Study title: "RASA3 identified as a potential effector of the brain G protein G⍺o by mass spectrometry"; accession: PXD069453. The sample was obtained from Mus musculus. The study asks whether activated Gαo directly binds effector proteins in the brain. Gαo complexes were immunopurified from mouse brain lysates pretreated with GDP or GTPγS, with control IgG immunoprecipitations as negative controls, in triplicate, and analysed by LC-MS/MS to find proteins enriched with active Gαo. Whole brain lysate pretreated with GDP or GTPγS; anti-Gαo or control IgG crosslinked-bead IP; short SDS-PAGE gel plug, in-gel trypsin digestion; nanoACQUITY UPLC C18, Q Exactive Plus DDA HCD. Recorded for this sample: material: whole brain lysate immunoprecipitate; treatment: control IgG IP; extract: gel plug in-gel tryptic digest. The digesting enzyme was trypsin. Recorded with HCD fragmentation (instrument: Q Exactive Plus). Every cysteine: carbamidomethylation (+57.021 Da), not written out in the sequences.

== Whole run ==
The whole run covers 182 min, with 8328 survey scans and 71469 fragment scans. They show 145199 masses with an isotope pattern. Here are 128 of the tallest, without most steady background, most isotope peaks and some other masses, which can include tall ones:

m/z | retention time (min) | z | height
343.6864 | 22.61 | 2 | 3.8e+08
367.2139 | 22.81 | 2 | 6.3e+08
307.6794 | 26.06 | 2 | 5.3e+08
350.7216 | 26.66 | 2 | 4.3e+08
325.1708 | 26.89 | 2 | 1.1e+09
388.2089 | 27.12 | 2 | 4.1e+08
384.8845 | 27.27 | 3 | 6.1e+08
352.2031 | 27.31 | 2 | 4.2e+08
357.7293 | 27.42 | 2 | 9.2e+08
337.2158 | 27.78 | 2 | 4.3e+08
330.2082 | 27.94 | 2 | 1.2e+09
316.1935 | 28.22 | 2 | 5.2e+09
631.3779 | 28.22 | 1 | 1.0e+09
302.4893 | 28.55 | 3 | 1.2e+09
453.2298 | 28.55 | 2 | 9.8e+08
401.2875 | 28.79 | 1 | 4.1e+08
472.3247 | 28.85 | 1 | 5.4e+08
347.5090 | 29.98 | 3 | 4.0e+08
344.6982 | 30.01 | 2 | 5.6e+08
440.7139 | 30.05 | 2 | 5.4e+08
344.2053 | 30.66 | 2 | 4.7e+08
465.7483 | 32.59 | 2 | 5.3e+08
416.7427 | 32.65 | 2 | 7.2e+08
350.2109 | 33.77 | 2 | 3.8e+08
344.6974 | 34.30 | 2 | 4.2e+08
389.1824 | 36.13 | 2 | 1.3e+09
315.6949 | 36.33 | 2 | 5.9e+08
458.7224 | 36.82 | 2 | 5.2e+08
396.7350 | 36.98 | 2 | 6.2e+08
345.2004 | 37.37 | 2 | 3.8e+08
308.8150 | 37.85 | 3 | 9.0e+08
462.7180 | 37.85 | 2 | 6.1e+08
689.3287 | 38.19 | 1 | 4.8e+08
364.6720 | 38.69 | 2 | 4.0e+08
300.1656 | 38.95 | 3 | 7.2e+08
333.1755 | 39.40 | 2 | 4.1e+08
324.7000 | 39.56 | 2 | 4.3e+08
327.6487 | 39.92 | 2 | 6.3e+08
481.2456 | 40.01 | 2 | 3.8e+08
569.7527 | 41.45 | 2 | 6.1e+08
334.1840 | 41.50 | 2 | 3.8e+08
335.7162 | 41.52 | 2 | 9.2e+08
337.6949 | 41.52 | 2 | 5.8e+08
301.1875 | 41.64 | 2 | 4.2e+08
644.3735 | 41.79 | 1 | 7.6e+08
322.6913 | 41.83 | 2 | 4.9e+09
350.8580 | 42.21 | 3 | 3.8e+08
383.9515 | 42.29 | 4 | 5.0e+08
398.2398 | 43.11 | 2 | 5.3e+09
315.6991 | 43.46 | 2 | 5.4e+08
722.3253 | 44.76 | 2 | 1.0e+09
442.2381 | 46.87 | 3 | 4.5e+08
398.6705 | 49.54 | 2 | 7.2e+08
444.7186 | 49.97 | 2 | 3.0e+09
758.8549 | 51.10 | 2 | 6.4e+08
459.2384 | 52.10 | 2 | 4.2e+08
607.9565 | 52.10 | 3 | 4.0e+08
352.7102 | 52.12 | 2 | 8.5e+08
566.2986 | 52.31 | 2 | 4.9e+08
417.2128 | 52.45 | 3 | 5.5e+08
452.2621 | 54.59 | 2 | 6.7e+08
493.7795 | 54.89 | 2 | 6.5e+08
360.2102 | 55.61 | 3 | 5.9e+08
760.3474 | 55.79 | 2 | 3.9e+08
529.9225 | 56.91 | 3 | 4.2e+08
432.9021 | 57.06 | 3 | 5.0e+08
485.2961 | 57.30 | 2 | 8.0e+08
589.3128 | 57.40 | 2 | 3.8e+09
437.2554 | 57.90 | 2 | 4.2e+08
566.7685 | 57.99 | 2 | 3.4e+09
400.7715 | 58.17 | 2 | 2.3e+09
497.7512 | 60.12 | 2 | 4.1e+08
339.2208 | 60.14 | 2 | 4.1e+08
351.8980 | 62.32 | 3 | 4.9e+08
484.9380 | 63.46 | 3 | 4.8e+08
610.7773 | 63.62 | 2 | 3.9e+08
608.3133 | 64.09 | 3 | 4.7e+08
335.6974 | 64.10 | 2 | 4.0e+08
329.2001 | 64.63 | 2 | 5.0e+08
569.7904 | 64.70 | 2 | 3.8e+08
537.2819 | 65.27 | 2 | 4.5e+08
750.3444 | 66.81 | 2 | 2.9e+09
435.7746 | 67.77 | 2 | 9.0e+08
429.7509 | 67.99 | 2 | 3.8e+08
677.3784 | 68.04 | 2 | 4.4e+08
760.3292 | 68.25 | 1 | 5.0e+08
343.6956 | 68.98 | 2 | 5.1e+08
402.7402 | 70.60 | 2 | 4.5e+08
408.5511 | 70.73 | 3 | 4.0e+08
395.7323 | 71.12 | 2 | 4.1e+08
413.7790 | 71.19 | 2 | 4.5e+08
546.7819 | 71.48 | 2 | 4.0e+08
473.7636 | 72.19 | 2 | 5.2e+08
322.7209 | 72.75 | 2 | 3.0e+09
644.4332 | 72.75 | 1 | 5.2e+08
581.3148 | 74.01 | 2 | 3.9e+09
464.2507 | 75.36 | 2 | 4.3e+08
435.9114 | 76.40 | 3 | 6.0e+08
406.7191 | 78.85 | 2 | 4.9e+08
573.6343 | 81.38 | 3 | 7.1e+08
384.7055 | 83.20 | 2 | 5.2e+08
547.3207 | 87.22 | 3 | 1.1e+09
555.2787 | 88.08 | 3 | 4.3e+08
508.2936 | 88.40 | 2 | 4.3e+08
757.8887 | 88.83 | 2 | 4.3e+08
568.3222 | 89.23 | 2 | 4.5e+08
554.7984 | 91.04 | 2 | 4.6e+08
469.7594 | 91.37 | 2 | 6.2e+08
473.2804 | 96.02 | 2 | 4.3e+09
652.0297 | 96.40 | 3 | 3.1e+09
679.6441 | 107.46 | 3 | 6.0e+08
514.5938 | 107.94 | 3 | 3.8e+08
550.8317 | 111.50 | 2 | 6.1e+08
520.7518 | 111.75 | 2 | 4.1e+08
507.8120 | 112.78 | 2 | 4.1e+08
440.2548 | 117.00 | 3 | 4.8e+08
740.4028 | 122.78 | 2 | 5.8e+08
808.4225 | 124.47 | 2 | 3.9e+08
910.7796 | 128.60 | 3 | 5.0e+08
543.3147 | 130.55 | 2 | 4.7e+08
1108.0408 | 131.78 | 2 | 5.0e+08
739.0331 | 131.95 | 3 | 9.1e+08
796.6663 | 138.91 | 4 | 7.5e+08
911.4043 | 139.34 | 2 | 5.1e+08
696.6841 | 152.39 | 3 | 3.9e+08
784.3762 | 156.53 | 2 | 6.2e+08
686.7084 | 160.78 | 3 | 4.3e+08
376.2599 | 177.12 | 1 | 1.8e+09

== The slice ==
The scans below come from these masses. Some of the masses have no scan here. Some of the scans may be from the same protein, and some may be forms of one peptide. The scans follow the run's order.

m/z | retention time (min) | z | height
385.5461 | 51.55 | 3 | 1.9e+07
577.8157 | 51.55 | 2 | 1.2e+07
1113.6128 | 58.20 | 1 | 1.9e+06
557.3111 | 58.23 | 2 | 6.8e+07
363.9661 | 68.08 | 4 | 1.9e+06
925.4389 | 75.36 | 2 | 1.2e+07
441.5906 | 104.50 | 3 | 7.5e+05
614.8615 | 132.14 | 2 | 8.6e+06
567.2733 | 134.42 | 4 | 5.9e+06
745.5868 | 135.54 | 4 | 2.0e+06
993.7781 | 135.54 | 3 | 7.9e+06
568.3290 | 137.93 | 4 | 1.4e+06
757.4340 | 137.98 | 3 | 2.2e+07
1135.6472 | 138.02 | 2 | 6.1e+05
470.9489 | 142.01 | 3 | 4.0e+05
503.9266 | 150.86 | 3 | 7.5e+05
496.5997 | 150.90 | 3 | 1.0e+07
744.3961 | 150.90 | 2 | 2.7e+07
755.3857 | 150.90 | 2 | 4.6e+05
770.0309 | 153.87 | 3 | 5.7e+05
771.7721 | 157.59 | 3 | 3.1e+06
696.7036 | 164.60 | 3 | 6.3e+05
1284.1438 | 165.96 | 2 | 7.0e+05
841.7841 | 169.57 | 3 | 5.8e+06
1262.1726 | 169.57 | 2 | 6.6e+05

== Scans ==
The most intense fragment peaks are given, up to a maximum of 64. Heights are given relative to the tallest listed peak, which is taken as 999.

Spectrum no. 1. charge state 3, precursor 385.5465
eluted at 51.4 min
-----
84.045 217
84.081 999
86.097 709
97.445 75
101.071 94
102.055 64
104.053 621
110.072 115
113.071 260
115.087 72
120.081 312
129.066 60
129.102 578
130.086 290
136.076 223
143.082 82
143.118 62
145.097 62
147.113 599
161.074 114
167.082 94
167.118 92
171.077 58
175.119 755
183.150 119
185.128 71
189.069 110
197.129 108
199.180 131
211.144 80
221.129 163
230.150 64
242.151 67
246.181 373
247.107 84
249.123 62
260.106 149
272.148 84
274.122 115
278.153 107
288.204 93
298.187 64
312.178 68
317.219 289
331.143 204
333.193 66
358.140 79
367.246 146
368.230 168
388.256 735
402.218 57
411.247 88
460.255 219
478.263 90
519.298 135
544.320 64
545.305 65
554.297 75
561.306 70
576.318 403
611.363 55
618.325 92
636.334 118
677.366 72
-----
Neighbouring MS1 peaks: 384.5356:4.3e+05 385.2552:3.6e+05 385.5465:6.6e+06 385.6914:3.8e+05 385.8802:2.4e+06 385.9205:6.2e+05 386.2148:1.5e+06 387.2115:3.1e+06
Explained peaks: 84.081 [immonium K-NH3], 104.053 [immonium M], 120.081 [immonium F], 129.102 [y1-H2O+], 130.086 [y1-NH3+], 147.113 [y1+], 230.150 [b2+], 242.151 [int(AAV)], 246.181 [y2+], 260.106 [int(GMA)], 274.122 [int(MAA)], 317.219 [y3+], 331.143 [int(GMAA)], 388.256 [y4+], 460.255 [b4-H2O+], 478.263 [b4+], 519.298 [y5+], 561.306 [b5-H2O+], 576.318 [y6+], 618.325 [b6-H2O+], 636.334 [b6+], 677.366 [y7+]
First choice: KTFTTGMAAVK (0.99)
Protein: Unconventional myosin-XVIIIa (Myo18a, Q9JMH9)

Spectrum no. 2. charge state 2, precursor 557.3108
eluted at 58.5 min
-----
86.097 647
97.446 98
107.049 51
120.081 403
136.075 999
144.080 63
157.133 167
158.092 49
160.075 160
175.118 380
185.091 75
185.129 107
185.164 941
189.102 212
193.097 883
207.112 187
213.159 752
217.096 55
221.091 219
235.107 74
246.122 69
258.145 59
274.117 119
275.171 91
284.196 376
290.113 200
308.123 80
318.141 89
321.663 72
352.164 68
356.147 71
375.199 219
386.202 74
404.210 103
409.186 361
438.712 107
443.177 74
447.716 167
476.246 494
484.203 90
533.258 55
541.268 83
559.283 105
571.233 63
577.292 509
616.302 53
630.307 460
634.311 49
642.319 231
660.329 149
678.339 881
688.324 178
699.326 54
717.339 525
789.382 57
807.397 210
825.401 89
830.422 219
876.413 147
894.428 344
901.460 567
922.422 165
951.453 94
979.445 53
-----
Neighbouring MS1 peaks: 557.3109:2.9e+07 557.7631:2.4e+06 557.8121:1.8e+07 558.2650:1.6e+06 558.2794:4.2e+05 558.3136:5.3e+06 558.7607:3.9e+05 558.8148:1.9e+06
Explained peaks: 86.097 [immonium L/I], 185.164 [a2+], 213.159 [b2+], 258.145 [y2-NH3+], 275.171 [y2+], 284.196 [b3+], 356.147 [int(PEE)], 386.202 [y3-H2O+], 404.210 [y3+], 443.177 [int(SPEE)], 484.203 [int(PEEQ)], 533.258 [y4+], 630.307 [y5+], 699.326 [y6-H2O+], 717.339 [y6+], 830.422 [y7+], 901.460 [y8+]
First choice: VLAISPEEQK (0.99)
Protein: Unconventional myosin-XVIIIa (Myo18a, Q9JMH9)

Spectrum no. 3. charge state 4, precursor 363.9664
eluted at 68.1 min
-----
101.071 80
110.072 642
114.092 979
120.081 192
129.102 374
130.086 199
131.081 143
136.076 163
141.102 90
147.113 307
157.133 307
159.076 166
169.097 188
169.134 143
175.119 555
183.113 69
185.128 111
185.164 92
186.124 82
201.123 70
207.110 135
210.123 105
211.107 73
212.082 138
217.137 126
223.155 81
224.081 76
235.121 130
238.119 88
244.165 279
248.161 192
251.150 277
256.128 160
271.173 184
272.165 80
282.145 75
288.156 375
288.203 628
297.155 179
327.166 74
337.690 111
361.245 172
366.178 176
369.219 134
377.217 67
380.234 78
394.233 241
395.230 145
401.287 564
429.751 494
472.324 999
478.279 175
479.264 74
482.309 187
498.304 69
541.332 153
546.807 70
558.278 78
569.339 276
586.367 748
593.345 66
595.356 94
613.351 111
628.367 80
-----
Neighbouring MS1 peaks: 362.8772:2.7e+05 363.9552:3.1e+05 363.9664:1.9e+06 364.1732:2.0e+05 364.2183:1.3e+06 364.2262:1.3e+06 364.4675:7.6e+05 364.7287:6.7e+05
Explained peaks: 110.072 [immonium H], 120.081 [immonium F], 129.102 [y1-H2O+], 130.086 [y1-NH3+], 147.113 [y1+], 248.161 [y2+], 288.156 [b4++], 337.690 [b5++], 361.245 [y3+], 394.233 [b6++], 429.751 [b7++], 478.279 [b8++], 498.304 [y4+], 546.807 [b9++], 558.278 [b4-NH3+], 595.356 [y5+]
First choice: RRFDVLAPHLTK (0.99)
Protein: Unconventional myosin-XVIIIa (Myo18a, Q9JMH9)

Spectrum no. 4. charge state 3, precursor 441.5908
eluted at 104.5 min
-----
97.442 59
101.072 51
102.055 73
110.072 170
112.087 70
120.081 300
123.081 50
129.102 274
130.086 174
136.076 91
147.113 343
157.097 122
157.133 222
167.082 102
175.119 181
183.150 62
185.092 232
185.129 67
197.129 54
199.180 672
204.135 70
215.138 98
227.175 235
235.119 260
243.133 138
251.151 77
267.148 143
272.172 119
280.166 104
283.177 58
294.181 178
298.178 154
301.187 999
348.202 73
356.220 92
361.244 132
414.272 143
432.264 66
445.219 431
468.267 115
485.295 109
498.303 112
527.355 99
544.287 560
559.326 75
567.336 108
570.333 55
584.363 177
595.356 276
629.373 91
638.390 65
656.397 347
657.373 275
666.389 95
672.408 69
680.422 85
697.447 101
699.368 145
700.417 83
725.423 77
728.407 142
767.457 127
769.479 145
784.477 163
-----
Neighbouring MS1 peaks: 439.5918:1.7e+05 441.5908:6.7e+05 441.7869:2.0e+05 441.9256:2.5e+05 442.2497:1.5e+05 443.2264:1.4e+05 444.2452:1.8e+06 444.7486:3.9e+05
Compared with scan 3, this peptide measures about 130.09 Da lighter. Shared peaks include scan 3's y1+, y3+, y4+ and y5+.
Explained peaks: 110.072 [immonium H], 112.087 [immonium R-NH3], 120.081 [immonium F], 129.102 [y1-H2O+], 130.086 [y1-NH3+], 147.113 [y1+], 298.178 [y5++], 348.202 [int(PHL)], 361.244 [y3+], 445.219 [b3+], 498.303 [y4+], 544.287 [b4+], 595.356 [y5+], 629.373 [a5+], 657.373 [b5+], 666.389 [y6+], 700.417 [a6+], 728.407 [b6+]
First choice: (+26)-RFDVLAPHLTK (0.75)
Protein: Unconventional myosin-XVIIIa (Myo18a, Q9JMH9), if the peptide is right

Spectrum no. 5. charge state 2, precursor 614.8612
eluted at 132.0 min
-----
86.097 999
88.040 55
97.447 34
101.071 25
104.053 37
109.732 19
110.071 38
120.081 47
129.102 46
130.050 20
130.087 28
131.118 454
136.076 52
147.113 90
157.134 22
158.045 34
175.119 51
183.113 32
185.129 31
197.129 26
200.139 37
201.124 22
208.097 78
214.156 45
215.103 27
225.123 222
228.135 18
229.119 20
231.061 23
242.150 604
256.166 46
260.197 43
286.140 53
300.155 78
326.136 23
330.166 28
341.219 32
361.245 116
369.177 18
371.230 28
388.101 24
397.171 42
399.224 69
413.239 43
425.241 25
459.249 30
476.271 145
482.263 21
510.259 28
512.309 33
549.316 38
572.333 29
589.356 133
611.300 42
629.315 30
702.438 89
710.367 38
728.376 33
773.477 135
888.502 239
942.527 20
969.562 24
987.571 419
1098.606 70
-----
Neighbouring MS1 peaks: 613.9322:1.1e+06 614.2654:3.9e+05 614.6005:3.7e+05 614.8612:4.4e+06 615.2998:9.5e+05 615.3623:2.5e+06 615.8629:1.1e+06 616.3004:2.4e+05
Explained peaks: 86.097 [immonium L/I], 88.040 [immonium D], 101.071 [immonium Q], 129.102 [y1-H2O+], 130.087 [y1-NH3+], 147.113 [y1+], 157.134 [int(AL-CO)], 185.129 [int(AL)], 200.139 [int(QV-CO)], 201.124 [int(ID-CO)], 214.156 [a2+], 215.103 [int(VD)], 225.123 [b2-NH3+], 228.135 [int(QV)], 229.119 [int(ID)], 242.150 [b2+], 260.197 [y2+], 286.140 [int(VDA)], 300.155 [int(DAL)], 330.166 [int(IDT)], 341.219 [b3+], 361.245 [y3+], 399.224 [int(VDAL)], 413.239 [int(DALI)], 459.249 [y4-NH3+], 476.271 [y4+], 510.259 [b5-NH3+], 549.316 [y10-H2O++], 572.333 [y5-NH3+], 589.356 [y5+], 702.438 [y6+], 773.477 [y7+], 888.502 [y8+], 969.562 [y9-H2O+], 987.571 [y9+], 1098.606 [y10-NH3+]
First choice: LQVDALIDTIK (0.99)
Protein: Unconventional myosin-XVIIIa (Myo18a, Q9JMH9)

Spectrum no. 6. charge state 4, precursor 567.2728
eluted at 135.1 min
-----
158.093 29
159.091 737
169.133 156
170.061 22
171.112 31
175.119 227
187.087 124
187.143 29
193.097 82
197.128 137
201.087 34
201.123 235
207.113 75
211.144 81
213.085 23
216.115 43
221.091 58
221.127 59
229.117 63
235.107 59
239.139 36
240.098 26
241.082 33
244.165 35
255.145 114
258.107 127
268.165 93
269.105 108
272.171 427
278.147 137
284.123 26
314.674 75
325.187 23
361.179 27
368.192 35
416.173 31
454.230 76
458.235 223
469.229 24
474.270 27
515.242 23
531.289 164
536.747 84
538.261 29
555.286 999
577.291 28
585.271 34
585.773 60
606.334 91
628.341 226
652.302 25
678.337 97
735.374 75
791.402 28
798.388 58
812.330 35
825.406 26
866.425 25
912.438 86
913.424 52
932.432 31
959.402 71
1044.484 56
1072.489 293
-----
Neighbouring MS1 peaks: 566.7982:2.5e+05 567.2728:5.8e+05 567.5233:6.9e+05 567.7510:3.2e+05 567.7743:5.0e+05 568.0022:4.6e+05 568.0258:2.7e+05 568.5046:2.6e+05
Explained peaks: 158.093 [y1-NH3+], 159.091 [immonium W], 169.133 [int(PV-CO)], 171.112 [int(VA)], 175.119 [y1+], 197.128 [int(PV)], 201.087 [int(AE)], 211.144 [int(LP)], 240.098 [int(AEG-H2O)], 255.145 [y2-NH3+], 258.107 [int(AEG)], 268.165 [int(PVA)], 269.105 [b2+], 272.171 [y2+], 278.147 [y5++], 284.123 [int(PGE)], 416.173 [b3+], 454.230 [int(PVAEG)], 458.235 [y4+], 515.242 [b4+], 536.747 [b8++], 538.261 [y5-NH3+], 555.286 [y5+], 585.271 [b9++], 652.302 [b5+], 798.388 [y7+], 812.330 [b6+], 959.402 [b7+], 1044.484 [a8+], 1072.489 [b8+]
First choice: MHFVHCFLPVAEGWPGEPR (0.99)
Protein: Unconventional myosin-XVIIIa (Myo18a, Q9JMH9)

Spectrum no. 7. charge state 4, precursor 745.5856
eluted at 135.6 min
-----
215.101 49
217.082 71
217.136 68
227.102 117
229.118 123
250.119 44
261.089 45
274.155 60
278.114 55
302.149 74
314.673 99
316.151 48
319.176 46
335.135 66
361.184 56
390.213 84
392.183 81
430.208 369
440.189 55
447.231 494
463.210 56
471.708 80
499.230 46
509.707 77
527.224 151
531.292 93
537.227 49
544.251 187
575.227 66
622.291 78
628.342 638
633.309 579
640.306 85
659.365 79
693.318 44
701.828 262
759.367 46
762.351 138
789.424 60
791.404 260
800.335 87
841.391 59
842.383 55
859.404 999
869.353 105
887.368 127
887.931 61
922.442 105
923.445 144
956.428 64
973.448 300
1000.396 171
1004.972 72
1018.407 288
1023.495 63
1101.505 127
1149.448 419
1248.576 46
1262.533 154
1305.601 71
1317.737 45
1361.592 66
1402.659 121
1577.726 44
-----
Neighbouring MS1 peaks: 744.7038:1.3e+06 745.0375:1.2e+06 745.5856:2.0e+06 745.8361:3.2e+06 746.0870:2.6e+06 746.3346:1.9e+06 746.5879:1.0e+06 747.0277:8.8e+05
Explained peaks: 215.101 [int(VD)], 217.082 [int(DT)], 227.102 [int(PE)], 302.149 [int(PGF)], 316.151 [int(VDT)], 390.213 [y4+], 430.208 [y8++], 440.189 [b4+], 447.231 [y5+], 509.707 [b9++], 527.224 [b5+], 544.251 [int(PGFQN)], 575.227 [b10++], 622.291 [b6-H2O+], 633.309 [y6+], 640.306 [b6+], 693.318 [y13-NH3++], 701.828 [y13++], 762.351 [y7+], 800.335 [b7+], 841.391 [y8-H2O+], 842.383 [y8-NH3+], 859.404 [y8+], 869.353 [b8-H2O+], 887.368 [b8+], 956.428 [y9-NH3+], 973.448 [y9+], 1000.396 [b9-H2O+], 1018.407 [b9+], 1101.505 [y10+], 1149.448 [b10+], 1248.576 [y11+], 1262.533 [b11+], 1305.601 [y12+], 1361.592 [b12+], 1402.659 [y13+]
First choice: SSQHSLCSMMIVDTPGFQNPEWGGSAR (0.99)
Protein: Unconventional myosin-XVIIIa (Myo18a, Q9JMH9)

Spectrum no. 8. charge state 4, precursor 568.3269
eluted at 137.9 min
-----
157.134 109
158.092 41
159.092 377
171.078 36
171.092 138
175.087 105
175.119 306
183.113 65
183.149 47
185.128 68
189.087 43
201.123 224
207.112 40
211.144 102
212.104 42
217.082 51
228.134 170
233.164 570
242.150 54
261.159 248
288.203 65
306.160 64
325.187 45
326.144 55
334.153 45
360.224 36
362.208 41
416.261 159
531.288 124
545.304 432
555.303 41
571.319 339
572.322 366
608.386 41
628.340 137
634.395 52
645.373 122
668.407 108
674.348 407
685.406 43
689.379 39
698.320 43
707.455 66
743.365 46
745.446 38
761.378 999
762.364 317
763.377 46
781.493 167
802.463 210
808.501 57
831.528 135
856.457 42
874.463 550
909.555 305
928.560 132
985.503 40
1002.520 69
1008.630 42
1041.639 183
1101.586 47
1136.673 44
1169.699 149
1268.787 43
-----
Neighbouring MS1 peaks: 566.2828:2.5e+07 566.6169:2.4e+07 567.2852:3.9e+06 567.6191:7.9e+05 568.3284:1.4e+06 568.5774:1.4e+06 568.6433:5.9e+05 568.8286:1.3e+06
Explained peaks: 158.092 [y1-NH3+], 175.119 [y1+], 183.113 [int(TV-H2O)], 183.149 [int(PL-CO)], 189.087 [int(SE-CO)], 201.123 [int(TV)], 211.144 [int(PL)], 217.082 [int(SE)], 228.134 [int(QV)], 233.164 [a2+], 242.150 [int(IQ)], 261.159 [b2+], 288.203 [y2+], 362.208 [b3+], 416.261 [y3+], 545.304 [y4+], 674.348 [y5+], 743.365 [y6-H2O+], 761.378 [y6+], 856.457 [y7-H2O+], 874.463 [y7+], 928.560 [b8+], 985.503 [y8-NH3+], 1002.520 [y8+], 1041.639 [b9+], 1101.586 [y9+], 1169.699 [b10+]
First choice: LFTTVRPLIQVQLSEEQIR (0.99)
Protein: Unconventional myosin-XVIIIa (Myo18a, Q9JMH9)

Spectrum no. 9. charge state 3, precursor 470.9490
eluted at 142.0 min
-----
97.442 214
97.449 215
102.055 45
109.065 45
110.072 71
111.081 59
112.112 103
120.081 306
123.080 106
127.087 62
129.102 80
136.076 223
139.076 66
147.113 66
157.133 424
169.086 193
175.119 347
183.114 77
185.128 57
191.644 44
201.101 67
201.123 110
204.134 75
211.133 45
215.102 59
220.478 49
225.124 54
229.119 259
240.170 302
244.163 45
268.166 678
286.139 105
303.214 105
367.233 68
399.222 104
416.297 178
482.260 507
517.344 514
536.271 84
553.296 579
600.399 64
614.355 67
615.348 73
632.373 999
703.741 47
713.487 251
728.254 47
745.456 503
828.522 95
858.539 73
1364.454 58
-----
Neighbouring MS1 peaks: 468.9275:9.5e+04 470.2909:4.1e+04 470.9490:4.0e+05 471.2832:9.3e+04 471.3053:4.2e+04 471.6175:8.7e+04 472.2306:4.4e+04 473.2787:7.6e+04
Explained peaks: 112.112 [a1+], 157.133 [int(AL-CO)], 175.119 [y1+], 185.128 [int(AL)], 201.123 [int(ID-CO)], 215.102 [int(VD)], 229.119 [int(ID)], 240.170 [a2+], 268.166 [b2+], 286.139 [int(VDA)], 303.214 [y2+], 367.233 [b3+], 399.222 [int(VDAL)], 416.297 [y3+], 482.260 [b4+], 517.344 [y4+], 536.271 [b5-NH3+], 553.296 [b5+], 614.355 [y5-H2O+], 615.348 [y5-NH3+], 632.373 [y5+], 745.456 [y6+], 858.539 [y7+]
First choice: (+26)-LQVDALIDTIKR (0.90)
Protein: Unconventional myosin-XVIIIa (Myo18a, Q9JMH9)

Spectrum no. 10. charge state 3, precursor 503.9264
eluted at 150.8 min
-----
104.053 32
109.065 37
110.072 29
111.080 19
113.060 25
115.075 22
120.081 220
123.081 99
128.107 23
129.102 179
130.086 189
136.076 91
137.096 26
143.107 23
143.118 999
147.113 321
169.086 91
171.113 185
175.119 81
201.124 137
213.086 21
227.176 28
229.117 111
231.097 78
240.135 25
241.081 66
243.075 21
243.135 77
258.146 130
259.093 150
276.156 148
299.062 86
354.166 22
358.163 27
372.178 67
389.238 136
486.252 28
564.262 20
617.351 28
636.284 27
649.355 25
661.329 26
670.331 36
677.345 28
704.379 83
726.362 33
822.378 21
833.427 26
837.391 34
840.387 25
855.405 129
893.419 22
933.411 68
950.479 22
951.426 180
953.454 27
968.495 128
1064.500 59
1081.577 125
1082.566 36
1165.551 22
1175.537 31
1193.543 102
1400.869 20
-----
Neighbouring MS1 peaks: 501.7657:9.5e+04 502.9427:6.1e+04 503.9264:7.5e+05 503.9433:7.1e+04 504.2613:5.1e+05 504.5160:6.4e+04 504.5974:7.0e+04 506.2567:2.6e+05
Explained peaks: 129.102 [y1-H2O+], 130.086 [y1-NH3+], 143.118 [a2+], 147.113 [y1+], 171.113 [b2+], 201.124 [int(SL)], 227.176 [int(LL)], 229.117 [int(VE)], 231.097 [int(EE-CO)], 241.081 [int(EE-H2O)], 243.135 [int(EL)], 258.146 [y2-H2O+], 259.093 [int(EE)], 276.156 [y2+], 354.166 [int(EEL-H2O)], 358.163 [int(VEE)], 372.178 [int(EEL)], 389.238 [y3+], 486.252 [y4-H2O+], 617.351 [y5+], 661.329 [y11-H2O++], 670.331 [y11++], 704.379 [y6+], 837.391 [y7-H2O+], 855.405 [y7+], 893.419 [b8+], 950.479 [y8-H2O+], 968.495 [y8+], 1081.577 [y9+]
First choice: AVEELLESLDLEK plus a sodium ion in place of a proton (+21.982 Da), site not determined (0.90)
Protein: Unconventional myosin-XVIIIa (Myo18a, Q9JMH9)

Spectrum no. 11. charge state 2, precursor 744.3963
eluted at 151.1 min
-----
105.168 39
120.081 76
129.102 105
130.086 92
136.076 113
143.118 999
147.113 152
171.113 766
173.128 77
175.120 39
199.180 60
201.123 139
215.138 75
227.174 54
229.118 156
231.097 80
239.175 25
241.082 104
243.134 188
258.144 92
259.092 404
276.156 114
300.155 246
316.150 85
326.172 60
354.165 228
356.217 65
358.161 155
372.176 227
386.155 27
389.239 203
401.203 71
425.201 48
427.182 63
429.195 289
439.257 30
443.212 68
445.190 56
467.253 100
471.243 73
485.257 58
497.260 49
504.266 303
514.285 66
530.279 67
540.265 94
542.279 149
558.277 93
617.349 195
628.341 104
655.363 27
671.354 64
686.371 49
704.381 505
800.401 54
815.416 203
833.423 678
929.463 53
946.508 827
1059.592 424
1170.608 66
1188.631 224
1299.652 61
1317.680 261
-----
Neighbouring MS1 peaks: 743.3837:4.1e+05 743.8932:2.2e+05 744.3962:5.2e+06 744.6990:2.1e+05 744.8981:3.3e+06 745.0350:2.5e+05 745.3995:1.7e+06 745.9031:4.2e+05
Relative to scan 10, this peptide measures about 21.98 Da lighter. The peaks in common include that scan's b2+, y1+, y2+, y3+, y5+ and y6+. Moved by the same mass: scan 10's y7+ to 833.423, y8+ to 946.508, y9+ to 1059.592.
Explained peaks: 129.102 [y1-H2O+], 130.086 [y1-NH3+], 143.118 [a2+], 147.113 [y1+], 171.113 [b2+], 173.128 [int(SL-CO)], 199.180 [int(LL-CO)], 201.123 [int(SL)], 215.138 [int(EL-CO)], 227.174 [int(LL)], 229.118 [int(VE)], 231.097 [int(EE-CO)], 241.082 [int(EE-H2O)], 243.134 [int(EL)], 258.144 [y2-H2O+], 259.092 [int(EE)], 276.156 [y2+], 300.155 [b3+], 316.150 [int(SLD)], 354.165 [int(EEL-H2O)], 356.217 [int(ELL)], 358.161 [int(VEE)], 372.176 [int(EEL)], 389.239 [y3+], 401.203 [a4+], 429.195 [b4+], 445.190 [int(ESLD)], 471.243 [int(VEEL)], 485.257 [int(EELL)], 504.266 [y4+], 514.285 [a5+], 542.279 [b5+], 617.349 [y5+], 655.363 [b6+], 686.371 [y6-H2O+], 704.381 [y6+], 815.416 [y7-H2O+], 833.423 [y7+], 946.508 [y8+], 1059.592 [y9+], 1188.631 [y10+], 1317.680 [y11+]
First choice: AVEELLESLDLEK (0.99)
Protein: Unconventional myosin-XVIIIa (Myo18a, Q9JMH9)

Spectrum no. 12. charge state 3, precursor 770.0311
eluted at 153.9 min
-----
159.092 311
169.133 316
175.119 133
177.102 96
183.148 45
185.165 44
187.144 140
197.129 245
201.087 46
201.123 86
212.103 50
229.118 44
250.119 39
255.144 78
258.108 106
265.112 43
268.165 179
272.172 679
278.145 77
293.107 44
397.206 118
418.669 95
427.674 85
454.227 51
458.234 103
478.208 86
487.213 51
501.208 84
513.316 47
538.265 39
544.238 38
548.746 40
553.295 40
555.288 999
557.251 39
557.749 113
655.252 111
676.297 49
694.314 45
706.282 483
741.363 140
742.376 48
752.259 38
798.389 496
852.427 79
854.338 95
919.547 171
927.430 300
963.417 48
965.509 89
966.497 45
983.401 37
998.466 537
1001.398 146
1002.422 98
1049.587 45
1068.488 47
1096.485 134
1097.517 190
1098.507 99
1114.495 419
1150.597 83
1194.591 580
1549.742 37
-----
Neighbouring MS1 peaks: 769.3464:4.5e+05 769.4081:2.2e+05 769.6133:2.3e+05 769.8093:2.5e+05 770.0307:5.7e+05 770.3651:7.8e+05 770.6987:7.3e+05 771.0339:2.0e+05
Relative to scan 6, this peptide measures about 42.01 Da heavier. Shared peaks include that scan's y1+, y2+, y4+, y5+, y5++ and y7+. Moved by the same mass: that scan's b4+ to 557.251, b5+ to 694.314, b6+ to 854.338, b7+ to 1001.398, b8+ to 1114.495.
Explained peaks: 159.092 [immonium W], 169.133 [int(PV-CO)], 175.119 [y1+], 197.129 [int(PV)], 201.087 [int(AE)], 255.144 [y2-NH3+], 258.108 [int(AEG)], 268.165 [int(PVA)], 272.172 [y2+], 278.145 [y5++], 293.107 [b2-H2O+], 397.206 [int(PVAE)], 418.669 [b6-H2O++], 427.674 [b6++], 454.227 [int(PVAEG)], 458.234 [y4+], 501.208 [b7++], 538.265 [y5-NH3+], 548.746 [b8-H2O++], 555.288 [y5+], 557.251 [b4+], 557.749 [b8++], 676.297 [b5-H2O+], 694.314 [b5+], 741.363 [y6+], 798.389 [y7+], 854.338 [b6+], 927.430 [y8+], 983.401 [b7-H2O+], 998.466 [y9+], 1001.398 [b7+], 1096.485 [b8-H2O+], 1097.517 [y10+], 1114.495 [b8+], 1194.591 [y11+]
First choice: (ac)-MHFVHCFLPVAEGWPGEPR (0.80)
Protein: Unconventional myosin-XVIIIa (Myo18a, Q9JMH9), if the peptide is right

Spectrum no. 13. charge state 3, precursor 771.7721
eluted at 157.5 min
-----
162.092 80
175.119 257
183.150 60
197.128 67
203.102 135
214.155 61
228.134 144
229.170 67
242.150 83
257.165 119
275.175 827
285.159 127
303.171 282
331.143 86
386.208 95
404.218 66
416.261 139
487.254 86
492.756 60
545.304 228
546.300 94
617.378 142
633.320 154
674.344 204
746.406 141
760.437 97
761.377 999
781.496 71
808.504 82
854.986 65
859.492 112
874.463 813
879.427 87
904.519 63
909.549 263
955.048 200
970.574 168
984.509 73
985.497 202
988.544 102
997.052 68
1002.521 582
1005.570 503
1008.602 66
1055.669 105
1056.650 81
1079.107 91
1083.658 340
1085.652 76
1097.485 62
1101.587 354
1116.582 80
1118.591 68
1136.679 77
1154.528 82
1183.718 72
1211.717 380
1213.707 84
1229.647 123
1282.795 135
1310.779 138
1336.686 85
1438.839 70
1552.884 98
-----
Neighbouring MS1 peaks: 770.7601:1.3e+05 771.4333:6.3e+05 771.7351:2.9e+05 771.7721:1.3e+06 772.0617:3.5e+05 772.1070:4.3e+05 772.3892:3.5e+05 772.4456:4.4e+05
Against scan 8, this peptide measures about 43.02 Da heavier. The peaks in common include that scan's y1+, y3+, y4+, y5+, y6+, y7+, y8+ and y9+.
Explained peaks: 175.119 [y1+], 203.102 [int(TT)], 214.155 [int(IQ-CO)], 228.134 [int(QV)], 242.150 [int(IQ)], 416.261 [y3+], 492.756 [y8-H2O++], 545.304 [y4+], 674.344 [y5+], 761.377 [y6+], 854.986 [y14++], 874.463 [y7+], 904.519 [y15++], 955.048 [y16++], 984.509 [y8-H2O+], 985.497 [y8-NH3+], 997.052 [y17-NH3++], 1002.521 [y8+], 1005.570 [y17++], 1079.107 [y18++], 1101.587 [y9+], 1229.647 [y10+]
First choice: (carb)-LFTTVRPLIQVQLSEEQIR (0.90)
Protein: Unconventional myosin-XVIIIa (Myo18a, Q9JMH9)

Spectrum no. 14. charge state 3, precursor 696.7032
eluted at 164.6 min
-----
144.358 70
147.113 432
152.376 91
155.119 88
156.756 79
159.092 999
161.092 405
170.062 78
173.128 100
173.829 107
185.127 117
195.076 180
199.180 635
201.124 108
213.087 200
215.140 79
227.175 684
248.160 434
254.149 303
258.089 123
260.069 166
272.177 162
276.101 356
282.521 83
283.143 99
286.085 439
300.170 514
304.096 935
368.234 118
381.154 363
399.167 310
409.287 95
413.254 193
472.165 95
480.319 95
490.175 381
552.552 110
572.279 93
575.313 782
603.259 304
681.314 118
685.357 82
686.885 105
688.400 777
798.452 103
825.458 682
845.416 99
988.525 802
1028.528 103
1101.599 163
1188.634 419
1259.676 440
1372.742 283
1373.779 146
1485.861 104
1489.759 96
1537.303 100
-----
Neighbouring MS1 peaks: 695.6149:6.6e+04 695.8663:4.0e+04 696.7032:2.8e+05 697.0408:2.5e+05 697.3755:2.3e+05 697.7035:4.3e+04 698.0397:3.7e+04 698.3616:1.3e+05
Explained peaks: 147.113 [y1+], 159.092 [immonium W], 173.128 [int(SI-CO)], 185.127 [int(LA)], 199.180 [int(LI-CO)], 201.124 [int(SI)], 227.175 [int(LI)], 248.160 [y2+], 272.177 [int(WL-CO)], 276.101 [a2+], 286.085 [b2-H2O+], 300.170 [int(WL)], 304.096 [b2+], 413.254 [int(WLI)], 472.165 [b3-H2O+], 490.175 [b3+], 575.313 [y7+], 603.259 [b4+], 686.885 [y14++], 688.400 [y8+], 825.458 [y9+], 988.525 [y10+], 1101.599 [y11+], 1188.634 [y12+], 1259.676 [y13+], 1372.742 [y14+]
First choice: (ac)-TCWLILASIYHLGAAGATK (0.90)
Protein: Unconventional myosin-XVIIIa (Myo18a, Q9JMH9)

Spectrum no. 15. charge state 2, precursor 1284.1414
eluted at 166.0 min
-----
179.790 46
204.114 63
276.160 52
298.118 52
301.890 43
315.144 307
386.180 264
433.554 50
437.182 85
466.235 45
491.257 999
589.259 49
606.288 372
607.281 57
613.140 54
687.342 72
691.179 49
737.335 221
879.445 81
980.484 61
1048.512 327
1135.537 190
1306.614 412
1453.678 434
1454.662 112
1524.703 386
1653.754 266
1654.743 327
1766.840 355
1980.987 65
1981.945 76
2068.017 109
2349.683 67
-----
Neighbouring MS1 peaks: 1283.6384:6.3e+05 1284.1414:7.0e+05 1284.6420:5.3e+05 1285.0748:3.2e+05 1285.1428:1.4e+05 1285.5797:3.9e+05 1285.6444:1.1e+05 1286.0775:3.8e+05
Explained peaks: 298.118 [b2-NH3+], 315.144 [b2+], 386.180 [b3+], 491.257 [y5+], 589.259 [y6-NH3+], 606.288 [y6+], 687.342 [b6+], 737.335 [y7+], 1048.512 [y10+], 1135.537 [y11+], 1306.614 [y13+], 1453.678 [y14+], 1524.703 [y15+], 1653.754 [y16+], 1766.840 [y17+], 1980.987 [y19+], 2068.017 [y20+]
First choice: WQALSTLLEAFGNSPTIMN(deam)GSATR at M+1 (0.70)
Protein: Unconventional myosin-XVIIIa (Myo18a, Q9JMH9), if the peptide is right

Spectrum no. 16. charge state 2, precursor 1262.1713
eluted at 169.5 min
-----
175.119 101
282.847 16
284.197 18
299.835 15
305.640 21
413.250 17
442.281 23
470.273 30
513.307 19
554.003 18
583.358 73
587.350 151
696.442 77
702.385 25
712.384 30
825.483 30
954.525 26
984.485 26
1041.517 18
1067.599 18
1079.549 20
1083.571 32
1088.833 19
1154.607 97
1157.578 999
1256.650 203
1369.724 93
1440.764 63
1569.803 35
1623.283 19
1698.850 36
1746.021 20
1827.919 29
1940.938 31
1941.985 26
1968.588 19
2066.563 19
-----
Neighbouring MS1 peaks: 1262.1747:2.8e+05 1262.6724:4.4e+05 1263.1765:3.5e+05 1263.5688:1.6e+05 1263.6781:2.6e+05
Explained peaks: 175.119 [y1+], 284.197 [b3+], 442.281 [a4+], 470.273 [b4+], 583.358 [b5+], 587.350 [y5+], 696.442 [b6+], 702.385 [y6+], 825.483 [b7+], 954.525 [b8+], 1083.571 [b9+], 1154.607 [b10+], 1157.578 [y11+], 1256.650 [y12+], 1369.724 [y13+], 1440.764 [y14+], 1569.803 [y15+], 1698.850 [y16+]
First choice: GLLWLLEEEALVPGATEDALLDR (0.99)
Protein: Unconventional myosin-XVIIIa (Myo18a, Q9JMH9)

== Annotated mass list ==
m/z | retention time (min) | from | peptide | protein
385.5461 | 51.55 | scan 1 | KTFTTGMAAVK | Myo18a
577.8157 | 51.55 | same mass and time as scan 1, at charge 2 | KTFTTGMAAVK | Myo18a
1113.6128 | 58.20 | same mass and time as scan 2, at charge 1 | VLAISPEEQK | Myo18a
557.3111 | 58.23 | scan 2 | VLAISPEEQK | Myo18a
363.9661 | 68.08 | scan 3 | RRFDVLAPHLTK | Myo18a
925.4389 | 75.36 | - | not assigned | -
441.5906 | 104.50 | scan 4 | (+26)-RFDVLAPHLTK (uncertain) | Myo18a, if the peptide is right
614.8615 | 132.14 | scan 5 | LQVDALIDTIK | Myo18a
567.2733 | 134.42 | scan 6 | MHFVHCFLPVAEGWPGEPR | Myo18a
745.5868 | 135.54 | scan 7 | SSQHSLCSMMIVDTPGFQNPEWGGSAR | Myo18a
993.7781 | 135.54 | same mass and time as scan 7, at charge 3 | SSQHSLCSMMIVDTPGFQNPEWGGSAR | Myo18a
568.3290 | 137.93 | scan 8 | LFTTVRPLIQVQLSEEQIR | Myo18a
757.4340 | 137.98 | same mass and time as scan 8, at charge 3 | LFTTVRPLIQVQLSEEQIR | Myo18a
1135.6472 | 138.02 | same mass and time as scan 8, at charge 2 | LFTTVRPLIQVQLSEEQIR | Myo18a
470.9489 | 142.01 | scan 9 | (+26)-LQVDALIDTIKR | Myo18a
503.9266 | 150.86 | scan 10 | AVEELLESLDLEK + a sodium ion in place of a proton (+21.982 Da) (site open) | Myo18a
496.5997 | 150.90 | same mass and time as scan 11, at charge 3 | AVEELLESLDLEK | Myo18a
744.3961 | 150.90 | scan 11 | AVEELLESLDLEK | Myo18a
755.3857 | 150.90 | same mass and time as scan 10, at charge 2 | AVEELLESLDLEK, carrying a sodium ion in place of a proton (+21.982 Da) at an undetermined site | Myo18a
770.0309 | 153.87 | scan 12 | (ac)-MHFVHCFLPVAEGWPGEPR (uncertain) | Myo18a, if the peptide is right
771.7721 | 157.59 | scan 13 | (carb)-LFTTVRPLIQVQLSEEQIR | Myo18a
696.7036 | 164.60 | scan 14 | (ac)-TCWLILASIYHLGAAGATK | Myo18a
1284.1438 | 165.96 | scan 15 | WQALSTLLEAFGNSPTIMN(deam)GSATR at M+1 (uncertain) | Myo18a, if the peptide is right
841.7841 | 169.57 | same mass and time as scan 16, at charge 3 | GLLWLLEEEALVPGATEDALLDR | Myo18a
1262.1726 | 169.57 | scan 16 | GLLWLLEEEALVPGATEDALLDR | Myo18a

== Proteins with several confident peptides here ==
- Scans 1, 2, 3, 5, 6, 7, 8, 9, 10, 11, 13, 14 and 16: 11 peptides of Unconventional myosin-XVIIIa (Myo18a, Q9JMH9). These scans cover residues 651-679, 775-801, 874-896, 1003-1013, 1023-1034, 1037-1055, 1119-1130, 1144-1156 and 1235-1253 of its 2050 residues. Scans 4, 12 and 15 may belong here too.